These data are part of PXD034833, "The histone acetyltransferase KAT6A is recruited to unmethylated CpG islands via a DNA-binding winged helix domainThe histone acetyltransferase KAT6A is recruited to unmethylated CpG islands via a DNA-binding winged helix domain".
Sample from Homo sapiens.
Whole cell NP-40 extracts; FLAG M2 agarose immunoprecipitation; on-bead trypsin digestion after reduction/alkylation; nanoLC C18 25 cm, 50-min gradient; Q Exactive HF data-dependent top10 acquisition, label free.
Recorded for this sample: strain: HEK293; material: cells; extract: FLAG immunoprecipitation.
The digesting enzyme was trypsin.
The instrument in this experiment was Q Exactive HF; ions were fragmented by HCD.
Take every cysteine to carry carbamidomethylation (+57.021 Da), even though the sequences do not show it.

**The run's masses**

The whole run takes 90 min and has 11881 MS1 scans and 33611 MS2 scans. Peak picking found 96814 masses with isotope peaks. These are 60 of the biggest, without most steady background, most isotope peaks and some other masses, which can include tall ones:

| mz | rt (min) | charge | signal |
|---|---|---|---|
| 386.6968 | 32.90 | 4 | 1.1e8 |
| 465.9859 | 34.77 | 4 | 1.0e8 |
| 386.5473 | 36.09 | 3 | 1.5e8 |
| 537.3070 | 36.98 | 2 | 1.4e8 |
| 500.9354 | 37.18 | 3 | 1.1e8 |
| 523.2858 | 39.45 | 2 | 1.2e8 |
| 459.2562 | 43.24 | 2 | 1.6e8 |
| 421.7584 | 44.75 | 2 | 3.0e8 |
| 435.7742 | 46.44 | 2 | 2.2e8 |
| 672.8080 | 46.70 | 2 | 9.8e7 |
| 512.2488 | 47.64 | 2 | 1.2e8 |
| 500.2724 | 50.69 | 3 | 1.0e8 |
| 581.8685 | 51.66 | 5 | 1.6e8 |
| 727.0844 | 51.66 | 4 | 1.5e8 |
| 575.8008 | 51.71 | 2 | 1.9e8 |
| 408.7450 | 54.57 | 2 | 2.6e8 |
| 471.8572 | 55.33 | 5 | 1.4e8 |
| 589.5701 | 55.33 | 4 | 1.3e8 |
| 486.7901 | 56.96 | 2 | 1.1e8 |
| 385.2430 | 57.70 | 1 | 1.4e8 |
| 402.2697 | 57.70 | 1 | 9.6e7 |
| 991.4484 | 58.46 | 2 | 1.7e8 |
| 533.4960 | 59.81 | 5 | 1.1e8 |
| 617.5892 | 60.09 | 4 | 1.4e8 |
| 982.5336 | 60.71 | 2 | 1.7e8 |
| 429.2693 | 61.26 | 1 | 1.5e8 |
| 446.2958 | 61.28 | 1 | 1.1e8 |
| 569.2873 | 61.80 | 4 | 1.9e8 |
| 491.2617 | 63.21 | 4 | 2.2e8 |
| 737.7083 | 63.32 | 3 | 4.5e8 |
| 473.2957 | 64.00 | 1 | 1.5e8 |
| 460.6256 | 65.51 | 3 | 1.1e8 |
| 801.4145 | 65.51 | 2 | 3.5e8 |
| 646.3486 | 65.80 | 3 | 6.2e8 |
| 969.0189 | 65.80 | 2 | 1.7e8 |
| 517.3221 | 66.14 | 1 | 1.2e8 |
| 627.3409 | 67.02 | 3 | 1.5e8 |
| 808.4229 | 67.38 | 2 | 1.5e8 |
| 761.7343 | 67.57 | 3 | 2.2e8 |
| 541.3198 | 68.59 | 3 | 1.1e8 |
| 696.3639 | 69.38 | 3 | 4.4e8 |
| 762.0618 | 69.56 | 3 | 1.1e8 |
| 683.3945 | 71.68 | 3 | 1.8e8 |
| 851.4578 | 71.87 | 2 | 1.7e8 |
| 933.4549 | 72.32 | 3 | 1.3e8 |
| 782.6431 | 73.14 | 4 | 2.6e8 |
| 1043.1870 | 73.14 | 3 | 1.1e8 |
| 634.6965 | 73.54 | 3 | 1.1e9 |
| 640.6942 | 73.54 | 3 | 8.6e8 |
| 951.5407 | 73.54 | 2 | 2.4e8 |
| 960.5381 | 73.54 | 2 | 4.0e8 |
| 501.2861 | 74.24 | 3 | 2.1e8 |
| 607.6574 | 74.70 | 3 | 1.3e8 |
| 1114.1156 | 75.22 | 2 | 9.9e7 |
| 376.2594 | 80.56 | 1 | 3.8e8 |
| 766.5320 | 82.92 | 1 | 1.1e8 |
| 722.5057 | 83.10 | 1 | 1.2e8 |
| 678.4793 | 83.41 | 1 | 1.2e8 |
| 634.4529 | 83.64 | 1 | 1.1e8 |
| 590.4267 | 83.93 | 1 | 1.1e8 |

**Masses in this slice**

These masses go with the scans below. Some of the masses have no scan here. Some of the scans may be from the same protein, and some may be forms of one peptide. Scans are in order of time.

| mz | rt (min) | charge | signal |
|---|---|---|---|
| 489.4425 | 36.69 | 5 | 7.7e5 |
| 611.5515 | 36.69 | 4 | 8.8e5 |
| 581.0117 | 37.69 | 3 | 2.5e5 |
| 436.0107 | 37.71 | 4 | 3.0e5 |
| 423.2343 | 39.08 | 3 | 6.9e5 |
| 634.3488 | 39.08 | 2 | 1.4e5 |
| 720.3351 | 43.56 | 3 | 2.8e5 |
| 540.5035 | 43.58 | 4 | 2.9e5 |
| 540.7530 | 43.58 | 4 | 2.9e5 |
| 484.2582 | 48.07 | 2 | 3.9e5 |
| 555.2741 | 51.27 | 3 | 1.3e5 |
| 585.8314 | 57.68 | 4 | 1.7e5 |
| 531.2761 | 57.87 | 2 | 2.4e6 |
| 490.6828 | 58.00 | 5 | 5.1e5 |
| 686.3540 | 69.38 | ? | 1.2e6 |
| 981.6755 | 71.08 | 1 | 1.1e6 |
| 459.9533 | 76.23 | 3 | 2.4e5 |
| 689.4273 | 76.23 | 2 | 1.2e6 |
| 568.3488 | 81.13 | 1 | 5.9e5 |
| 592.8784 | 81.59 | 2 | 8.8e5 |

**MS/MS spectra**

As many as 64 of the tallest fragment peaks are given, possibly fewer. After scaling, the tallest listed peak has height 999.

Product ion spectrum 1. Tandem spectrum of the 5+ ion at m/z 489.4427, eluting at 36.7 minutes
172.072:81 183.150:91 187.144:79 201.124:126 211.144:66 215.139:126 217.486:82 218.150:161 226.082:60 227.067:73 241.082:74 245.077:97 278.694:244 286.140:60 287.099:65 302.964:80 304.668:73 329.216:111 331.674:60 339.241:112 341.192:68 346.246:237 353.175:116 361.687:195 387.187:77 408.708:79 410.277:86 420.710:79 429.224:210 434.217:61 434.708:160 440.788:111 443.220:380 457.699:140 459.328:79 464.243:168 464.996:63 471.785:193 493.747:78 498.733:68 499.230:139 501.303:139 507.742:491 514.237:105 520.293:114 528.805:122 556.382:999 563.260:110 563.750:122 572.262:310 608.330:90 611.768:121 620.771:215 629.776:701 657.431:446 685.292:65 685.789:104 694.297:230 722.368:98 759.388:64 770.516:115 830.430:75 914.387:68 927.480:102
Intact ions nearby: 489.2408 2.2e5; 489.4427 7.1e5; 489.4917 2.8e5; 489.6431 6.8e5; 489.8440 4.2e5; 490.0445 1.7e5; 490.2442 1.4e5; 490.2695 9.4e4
Putative peptide: KRDHANYEEDENGDITPIKAK
Estimated confidence: 99%
Protein: M-phase phosphoprotein 6 (MPHOSPH6, Q99547)
Identified fragments: y5 = 556.382; b10++ = 629.776; b8++ = 507.742; y6 = 657.431; b7++ = 443.220; b9++ = 572.262; y5++ = 278.694; y3 = 346.246; b11++ = 694.297; b10-H2O++ = 620.771; b6++ = 361.687; y9++ = 471.785; y2 = 218.150; b7-NH3++ = 434.708; b8-NH3++ = 499.230; y2-NH3 = 201.124; internal IT = 215.139; y10++ = 528.805; b9-NH3++ = 563.750; b6-NH3++ = 353.175; y7 = 770.516; y10-NH3++ = 520.293; internal PIK = 339.241; y6++ = 329.216; b9-H2O++ = 563.260; b11-NH3++ = 685.789; b6 = 722.368; internal ED = 245.077; internal PI-CO = 183.150; b5 = 608.330; internal PIKA = 410.277; internal NG = 172.072; internal IT-CO = 187.144; y4 = 459.328; internal GDIT = 387.187; b5++ = 304.668; internal ED-H2O = 227.067; b8-H2O++ = 498.733; internal PI = 211.144; internal NGD = 287.099; b11-H2O++ = 685.292; b7-H2O++ = 434.217; internal GDI = 286.140

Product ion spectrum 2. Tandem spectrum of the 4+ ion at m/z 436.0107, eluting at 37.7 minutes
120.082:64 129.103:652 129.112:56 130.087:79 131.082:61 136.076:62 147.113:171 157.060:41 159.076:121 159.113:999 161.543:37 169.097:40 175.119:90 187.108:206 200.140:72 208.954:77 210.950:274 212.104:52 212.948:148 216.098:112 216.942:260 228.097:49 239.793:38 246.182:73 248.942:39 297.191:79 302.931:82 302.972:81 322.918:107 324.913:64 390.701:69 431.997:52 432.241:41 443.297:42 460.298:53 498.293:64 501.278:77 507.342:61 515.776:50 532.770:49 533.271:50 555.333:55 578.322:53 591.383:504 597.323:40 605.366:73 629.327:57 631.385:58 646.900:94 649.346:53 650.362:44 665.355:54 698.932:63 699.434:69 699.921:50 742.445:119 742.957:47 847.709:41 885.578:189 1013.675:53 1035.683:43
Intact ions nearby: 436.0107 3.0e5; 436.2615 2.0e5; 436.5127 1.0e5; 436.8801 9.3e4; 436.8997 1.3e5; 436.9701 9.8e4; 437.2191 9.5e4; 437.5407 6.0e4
Putative peptide: SVASSQPAKPTKVTLVK
Estimated confidence: 99%
Protein: Tight junction protein 1 (TJP1, Q07157)
Identified fragments: a2 = 159.113; y1-H2O = 129.103; y11++ = 591.383; b2 = 187.108; y8 = 885.578; y1 = 147.113; internal AS = 159.076; y14++ = 742.445; internal SQ = 216.098; y12-NH3++ = 646.900; y1-NH3 = 130.087; internal PAK = 297.191; y2 = 246.182; internal AK = 200.140; y13++ 13C = 699.434; y13++ = 698.932; y9++ = 507.342; internal AS-CO = 131.082; y9 = 1013.675; y8++ = 443.297; b2-H2O = 169.097

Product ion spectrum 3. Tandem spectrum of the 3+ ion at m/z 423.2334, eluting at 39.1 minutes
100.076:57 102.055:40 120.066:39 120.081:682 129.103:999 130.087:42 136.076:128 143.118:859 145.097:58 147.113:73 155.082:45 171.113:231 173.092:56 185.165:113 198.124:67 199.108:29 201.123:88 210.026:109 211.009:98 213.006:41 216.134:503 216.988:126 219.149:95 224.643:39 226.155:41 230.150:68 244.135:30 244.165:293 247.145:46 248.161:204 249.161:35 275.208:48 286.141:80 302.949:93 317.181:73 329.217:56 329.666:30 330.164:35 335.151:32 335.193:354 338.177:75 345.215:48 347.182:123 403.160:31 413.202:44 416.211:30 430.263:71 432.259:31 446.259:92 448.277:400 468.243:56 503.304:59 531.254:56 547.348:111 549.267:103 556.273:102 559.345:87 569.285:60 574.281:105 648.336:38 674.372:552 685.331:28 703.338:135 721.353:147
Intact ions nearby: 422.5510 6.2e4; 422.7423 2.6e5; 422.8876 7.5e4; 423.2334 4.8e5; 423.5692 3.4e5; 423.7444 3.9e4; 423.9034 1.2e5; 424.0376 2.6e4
Putative peptide: ATKDGTFVISKT
Estimated confidence: 99%
Protein: Phosphatidylglycerophosphatase and protein-tyrosine phosphatase 1 (PTPMT1, Q8WUK0)
Identified fragments: immonium F = 120.081; y4 = 448.277; y3 = 335.193; y2 = 248.161; b7 = 721.353; b7-H2O = 703.338; y5 = 547.348; b6 = 574.281; b6-H2O = 556.273; y3-H2O = 317.181; y4-H2O = 430.263; y2-H2O = 230.150; a2 = 145.097; b2 = 173.092; internal ISK = 329.217; b2-H2O = 155.082; y1-H2O = 102.055; y4++ = 224.643; y1 = 120.066; b4 = 416.211
Likely co-fragmented peptide: AVDITTPK (2+), giving y1 = 147.113; b2 = 171.113; y2 = 244.165; b3 = 286.141; y3 = 345.215; y4 = 446.259; y5 = 559.345; y6 = 674.372

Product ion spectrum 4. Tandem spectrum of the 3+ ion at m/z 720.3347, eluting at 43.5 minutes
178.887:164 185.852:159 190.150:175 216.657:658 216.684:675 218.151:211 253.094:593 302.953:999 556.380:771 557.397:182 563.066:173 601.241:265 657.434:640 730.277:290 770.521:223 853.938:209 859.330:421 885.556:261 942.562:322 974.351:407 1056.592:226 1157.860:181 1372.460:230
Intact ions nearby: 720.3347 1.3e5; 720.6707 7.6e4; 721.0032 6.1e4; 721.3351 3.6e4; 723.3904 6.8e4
Relative to scan 1, the neutral mass is about 284.19 Da lighter. The peaks in common include that scan's y2, y5, y6 and y7.
Putative peptide: DHANYEEDENGDITPIKAK
Estimated confidence: 99%
Protein: M-phase phosphoprotein 6 (MPHOSPH6, Q99547)
Identified fragments: y5 = 556.380; y6 = 657.434; b2 = 253.094; b7 = 859.330; b8 = 974.351; y9 = 942.562; b6 = 730.277; b5 = 601.241; y8 = 885.556; b12-NH3 = 1372.460; y10 = 1056.592; y7 = 770.521; y2 = 218.151

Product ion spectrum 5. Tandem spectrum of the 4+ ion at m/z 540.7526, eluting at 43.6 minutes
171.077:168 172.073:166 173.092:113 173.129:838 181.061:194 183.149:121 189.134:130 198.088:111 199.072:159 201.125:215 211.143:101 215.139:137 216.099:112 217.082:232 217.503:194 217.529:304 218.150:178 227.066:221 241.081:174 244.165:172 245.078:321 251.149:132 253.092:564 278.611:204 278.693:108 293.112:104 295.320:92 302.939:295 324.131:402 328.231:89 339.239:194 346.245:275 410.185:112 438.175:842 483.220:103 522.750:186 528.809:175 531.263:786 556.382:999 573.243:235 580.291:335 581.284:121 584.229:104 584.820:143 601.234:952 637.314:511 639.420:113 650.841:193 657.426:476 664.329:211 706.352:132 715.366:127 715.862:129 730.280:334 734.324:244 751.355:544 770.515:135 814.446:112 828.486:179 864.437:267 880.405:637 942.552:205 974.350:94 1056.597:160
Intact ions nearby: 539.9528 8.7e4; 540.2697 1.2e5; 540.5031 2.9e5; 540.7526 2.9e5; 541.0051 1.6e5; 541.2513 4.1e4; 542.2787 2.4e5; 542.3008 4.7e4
Putative peptide: DHANYEEDENGDITPIKAK selected as M+1
Estimated confidence: 99%
Protein: M-phase phosphoprotein 6 (MPHOSPH6, Q99547)
Identified fragments: y5 = 556.382; b5 = 601.234; b4 = 438.175; b2 = 253.092; y6 = 657.426; b3 = 324.131; b6 = 730.280; internal ED = 245.078; y3 = 346.245; a5 = 573.243; internal ED-CO = 217.082; internal ED-H2O = 227.066; y2-NH3 = 201.125; y9 = 942.552; internal PIK = 339.239; y12++ = 650.841; y2 = 218.150; y10++ = 528.809; internal NG = 172.073; y10 = 1056.597; y11-NH3++ = 584.820; internal IT = 215.139; y7 = 770.515; y13-H2O++ = 706.352; y13++ 13C = 715.862; y13++ = 715.366; internal PI-CO = 183.149; y6-H2O = 639.420; y5++ = 278.693; internal YE = 293.112; internal PI = 211.143; b8 = 974.350

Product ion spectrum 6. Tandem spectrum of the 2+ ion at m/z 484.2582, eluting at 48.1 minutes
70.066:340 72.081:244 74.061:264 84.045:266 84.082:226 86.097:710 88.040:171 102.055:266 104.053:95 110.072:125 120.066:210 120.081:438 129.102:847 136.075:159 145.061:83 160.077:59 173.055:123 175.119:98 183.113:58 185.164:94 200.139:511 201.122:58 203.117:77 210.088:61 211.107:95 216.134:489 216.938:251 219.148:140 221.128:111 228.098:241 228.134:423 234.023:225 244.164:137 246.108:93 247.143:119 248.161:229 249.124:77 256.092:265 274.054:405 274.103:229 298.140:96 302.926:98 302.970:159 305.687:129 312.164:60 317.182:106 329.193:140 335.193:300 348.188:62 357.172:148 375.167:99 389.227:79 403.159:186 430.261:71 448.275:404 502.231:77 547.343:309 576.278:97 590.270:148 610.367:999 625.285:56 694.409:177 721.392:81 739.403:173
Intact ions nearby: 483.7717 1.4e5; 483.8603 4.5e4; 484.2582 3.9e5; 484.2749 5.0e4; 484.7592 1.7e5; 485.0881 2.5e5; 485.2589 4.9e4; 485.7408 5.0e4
Against scan 3, this peptide measures about 300.18 Da lighter. Shared peaks include scan 3's y1, y2, y3, y4 and y5. Moved by the same mass: scan 3's b6 to 274.103 (b3 here).
Putative peptide: DGTFVISKT
Estimated confidence: 99%
Protein: Phosphatidylglycerophosphatase and protein-tyrosine phosphatase 1 (PTPMT1, Q8WUK0)
Identified fragments: immonium L/I = 86.097; immonium F = 120.081; y4 = 448.275; y5 = 547.343; y3 = 335.193; y1-H2O = 102.055; b3-H2O = 256.092; immonium T = 74.061; immonium V = 72.081; y2 = 248.161; b3 = 274.103; immonium K-NH3 = 84.082; y1 = 120.066; b4-H2O = 403.159; y6 = 694.409; a1 = 88.040; b2 = 173.055; y3-H2O = 317.182; a3 = 246.108; a2 = 145.061; y7-H2O++ = 389.227; b5-H2O = 502.231; y4-H2O = 430.261; internal TFV = 348.188

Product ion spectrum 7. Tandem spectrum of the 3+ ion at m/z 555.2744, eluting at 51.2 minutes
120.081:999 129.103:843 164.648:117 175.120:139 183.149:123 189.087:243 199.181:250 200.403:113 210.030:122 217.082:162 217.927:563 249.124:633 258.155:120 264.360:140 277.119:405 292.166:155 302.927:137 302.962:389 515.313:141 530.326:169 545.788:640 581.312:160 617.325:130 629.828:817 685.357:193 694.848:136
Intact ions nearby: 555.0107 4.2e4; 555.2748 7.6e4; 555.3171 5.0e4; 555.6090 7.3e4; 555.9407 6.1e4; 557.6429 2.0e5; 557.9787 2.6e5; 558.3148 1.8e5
Putative peptide: FEEPAPLSYDSRPR
Estimated confidence: 90%
Protein: Tight junction protein 1 (TJP1, Q07157)
Identified fragments: immonium F = 120.081; y11++ = 629.828; y9++ = 545.788; a2 = 249.124; b2 = 277.119; y12-H2O++ = 685.357; y10++ = 581.312; y4 = 515.313; y1 = 175.120; y4++ = 258.155

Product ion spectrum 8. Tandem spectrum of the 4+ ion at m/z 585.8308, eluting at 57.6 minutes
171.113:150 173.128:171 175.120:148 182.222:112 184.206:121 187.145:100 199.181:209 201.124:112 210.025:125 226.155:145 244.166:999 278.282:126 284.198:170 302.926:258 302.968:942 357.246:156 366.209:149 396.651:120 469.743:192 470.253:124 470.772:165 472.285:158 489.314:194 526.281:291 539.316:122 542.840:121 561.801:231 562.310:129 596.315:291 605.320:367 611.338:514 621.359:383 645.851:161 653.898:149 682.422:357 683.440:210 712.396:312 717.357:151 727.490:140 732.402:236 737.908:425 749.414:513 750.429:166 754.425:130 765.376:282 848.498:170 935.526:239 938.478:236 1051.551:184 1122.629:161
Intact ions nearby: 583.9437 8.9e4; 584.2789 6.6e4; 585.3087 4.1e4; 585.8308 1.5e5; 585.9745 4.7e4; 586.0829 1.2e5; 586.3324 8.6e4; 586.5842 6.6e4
Putative peptide: GIIPNKNRAEQLASVQYTLPK
Estimated confidence: 90%
Protein: Tight junction protein 1 (TJP1, Q07157)
Identified fragments: y2 = 244.166; b11++ = 611.338; y6 = 749.414; b14-H2O++ = 737.908; y5 = 621.359; y8 = 935.526; y6-NH3 = 732.402; b3 = 284.198; y7 = 848.498; y3 = 357.246; b2 = 171.113; y6-H2O++ = 366.209; y2-H2O = 226.155

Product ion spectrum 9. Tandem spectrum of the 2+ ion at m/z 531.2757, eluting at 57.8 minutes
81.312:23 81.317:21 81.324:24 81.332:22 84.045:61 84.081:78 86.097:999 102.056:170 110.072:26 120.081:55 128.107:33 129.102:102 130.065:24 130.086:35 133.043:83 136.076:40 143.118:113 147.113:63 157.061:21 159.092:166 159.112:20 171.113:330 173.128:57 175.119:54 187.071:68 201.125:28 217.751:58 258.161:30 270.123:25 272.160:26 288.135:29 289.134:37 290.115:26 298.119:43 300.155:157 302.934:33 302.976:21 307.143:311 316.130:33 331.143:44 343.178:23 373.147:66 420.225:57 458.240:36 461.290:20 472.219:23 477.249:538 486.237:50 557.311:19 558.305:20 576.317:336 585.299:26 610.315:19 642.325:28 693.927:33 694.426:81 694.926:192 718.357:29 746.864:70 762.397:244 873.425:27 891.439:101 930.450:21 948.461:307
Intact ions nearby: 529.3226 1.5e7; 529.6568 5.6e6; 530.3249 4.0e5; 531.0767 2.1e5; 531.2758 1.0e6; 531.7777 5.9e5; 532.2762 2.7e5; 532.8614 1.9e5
Putative peptide: LGEWVGLCK
Estimated confidence: 99%
Protein: Small ribosomal subunit protein eS12 (RPS12, P25398)
Identified fragments: immonium L/I = 86.097; y4 = 477.249; y5 = 576.317; b2 = 171.113; y2 = 307.143; y8 = 948.461; y6 = 762.397; immonium E = 102.056; immonium W = 159.092; b3 = 300.155; a2 = 143.118; y1-H2O = 129.102; y7 = 891.439; immonium C(cam) = 133.043; immonium K-NH3 = 84.081; internal GE = 187.071; y1 = 147.113; immonium E-H2O = 84.045; y3 = 420.225; b4 = 486.237; internal GLC = 331.143; internal EW-H2O = 298.119; y2-H2O = 289.134; a4 = 458.240; y1-NH3 = 130.086; internal EW = 316.130; internal EW-CO = 288.135; b6 = 642.325; y7-H2O = 873.425; y2-NH3 = 290.115; a3 = 272.160; b5 = 585.299; internal GEWV = 472.219; internal WVG = 343.178; y8-H2O = 930.450; a5 = 557.311

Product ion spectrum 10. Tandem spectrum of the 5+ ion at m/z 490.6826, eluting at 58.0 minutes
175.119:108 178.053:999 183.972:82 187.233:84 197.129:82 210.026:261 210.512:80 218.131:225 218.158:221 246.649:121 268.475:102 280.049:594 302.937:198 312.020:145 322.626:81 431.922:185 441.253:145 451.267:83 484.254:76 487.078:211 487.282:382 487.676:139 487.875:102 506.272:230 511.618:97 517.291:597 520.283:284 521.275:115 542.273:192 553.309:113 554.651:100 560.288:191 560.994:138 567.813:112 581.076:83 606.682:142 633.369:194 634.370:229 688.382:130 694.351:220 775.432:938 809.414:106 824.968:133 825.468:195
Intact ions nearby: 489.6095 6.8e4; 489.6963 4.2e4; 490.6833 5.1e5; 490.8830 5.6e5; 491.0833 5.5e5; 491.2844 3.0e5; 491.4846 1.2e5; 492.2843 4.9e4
Putative peptide: IRSYIHIRPGQLDVLKEFHK
Estimated confidence: 90%
Protein: Phosphatidylglycerophosphatase and protein-tyrosine phosphatase 1 (PTPMT1, Q8WUK0)
Identified fragments: b13++ = 775.432; b13+++ = 517.291; precursor-NH3^5 = 487.282; b4 = 520.283; precursor-H2O^5 = 487.078; b14++ 13C = 825.468; b5 = 633.369; y4-H2O = 542.273; y4 = 560.288; b11+++ = 441.253; b14++ = 824.968; y5 = 688.382

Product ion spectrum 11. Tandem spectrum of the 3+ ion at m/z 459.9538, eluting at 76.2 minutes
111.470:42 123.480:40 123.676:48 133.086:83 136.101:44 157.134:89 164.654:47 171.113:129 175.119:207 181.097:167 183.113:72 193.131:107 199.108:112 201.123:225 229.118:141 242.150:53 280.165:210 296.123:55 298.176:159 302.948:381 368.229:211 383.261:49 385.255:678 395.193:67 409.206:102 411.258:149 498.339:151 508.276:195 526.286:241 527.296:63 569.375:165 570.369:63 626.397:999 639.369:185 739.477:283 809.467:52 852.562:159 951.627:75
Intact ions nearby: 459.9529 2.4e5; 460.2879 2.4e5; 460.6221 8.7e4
Putative peptide: IDPTVLLGALPLR
Estimated confidence: 99%
Protein: Phosphatidylglycerophosphatase and protein-tyrosine phosphatase 1 (PTPMT1, Q8WUK0)
Identified fragments: y6 = 626.397; y3 = 385.255; y7 = 739.477; b5 = 526.286; a2 = 201.123; y3-NH3 = 368.229; y1 = 175.119; b5-H2O = 508.276; b6 = 639.369; internal PT-H2O = 181.097; y5 = 569.375; y8 = 852.562; a3 = 298.176; y4 = 498.339; internal PTVL = 411.258; b2 = 229.118; internal LG = 171.113; internal PT = 199.108; y3++ = 193.131; b4-H2O = 409.206; y9 = 951.627; internal LGA = 242.150; b8 = 809.467; internal VLLG = 383.261

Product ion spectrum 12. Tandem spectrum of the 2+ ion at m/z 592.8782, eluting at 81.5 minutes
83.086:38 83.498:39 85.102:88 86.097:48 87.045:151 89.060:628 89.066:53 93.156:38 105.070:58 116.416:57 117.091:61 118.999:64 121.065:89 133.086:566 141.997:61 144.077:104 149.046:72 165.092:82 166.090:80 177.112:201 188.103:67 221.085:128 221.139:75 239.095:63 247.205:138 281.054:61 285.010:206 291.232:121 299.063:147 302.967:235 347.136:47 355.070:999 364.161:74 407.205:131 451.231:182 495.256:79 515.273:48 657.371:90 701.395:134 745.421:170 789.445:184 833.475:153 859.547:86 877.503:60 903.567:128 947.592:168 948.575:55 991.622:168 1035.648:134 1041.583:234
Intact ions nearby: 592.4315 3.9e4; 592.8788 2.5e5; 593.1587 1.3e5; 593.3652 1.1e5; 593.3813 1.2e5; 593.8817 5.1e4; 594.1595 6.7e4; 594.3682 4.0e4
Putative peptide: LVKVNIPFVR
Estimated confidence: 45%
Protein: NFX1-type zinc finger-containing protein 1 (ZNFX1, Q9P2E3), if the peptide is right
Identified fragments: y6 = 745.421; immonium L/I = 86.097

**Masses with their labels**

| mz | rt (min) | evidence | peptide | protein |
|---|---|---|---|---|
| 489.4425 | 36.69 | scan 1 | KRDHANYEEDENGDITPIKAK | MPHOSPH6 |
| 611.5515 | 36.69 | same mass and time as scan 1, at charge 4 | KRDHANYEEDENGDITPIKAK | MPHOSPH6 |
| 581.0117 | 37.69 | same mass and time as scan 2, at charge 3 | SVASSQPAKPTKVTLVK | TJP1 |
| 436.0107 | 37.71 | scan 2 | SVASSQPAKPTKVTLVK | TJP1 |
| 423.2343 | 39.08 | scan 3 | ATKDGTFVISKT | PTPMT1 |
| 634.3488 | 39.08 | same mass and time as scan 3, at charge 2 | ATKDGTFVISKT | PTPMT1 |
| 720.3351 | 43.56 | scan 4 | DHANYEEDENGDITPIKAK | MPHOSPH6 |
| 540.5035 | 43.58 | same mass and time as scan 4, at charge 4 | DHANYEEDENGDITPIKAK | MPHOSPH6 |
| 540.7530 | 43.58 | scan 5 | DHANYEEDENGDITPIKAK selected as M+1 | MPHOSPH6 |
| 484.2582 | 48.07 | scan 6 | DGTFVISKT | PTPMT1 |
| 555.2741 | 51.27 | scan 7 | FEEPAPLSYDSRPR | TJP1 |
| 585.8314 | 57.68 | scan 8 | GIIPNKNRAEQLASVQYTLPK | TJP1 |
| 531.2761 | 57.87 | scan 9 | LGEWVGLCK | RPS12 |
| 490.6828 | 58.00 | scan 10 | IRSYIHIRPGQLDVLKEFHK | PTPMT1 |
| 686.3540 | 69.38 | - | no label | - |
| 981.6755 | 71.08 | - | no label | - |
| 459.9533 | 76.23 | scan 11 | IDPTVLLGALPLR | PTPMT1 |
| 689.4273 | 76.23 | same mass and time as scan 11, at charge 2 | IDPTVLLGALPLR | PTPMT1 |
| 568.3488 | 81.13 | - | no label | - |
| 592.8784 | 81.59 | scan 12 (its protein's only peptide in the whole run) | LVKVNIPFVR (only a guess) | ZNFX1, if the peptide is right (rests on one peptide) |

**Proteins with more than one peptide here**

- Scans 1, 4 and 5: 2 peptides of M-phase phosphoprotein 6 (MPHOSPH6, Q99547). These scans cover residues 132-152 of its 160 residues.
- Scans 2, 7 and 8: 3 peptides of Tight junction protein 1 (TJP1, Q07157). These scans cover residues 175-191, 572-592 and 1132-1145 of its 1748 residues.
- Scans 3, 6, 10 and 11: 4 peptides of Phosphatidylglycerophosphatase and protein-tyrosine phosphatase 1 (PTPMT1, Q8WUK0). These scans cover residues 41-53, 165-184 and 190-201 of its 201 residues.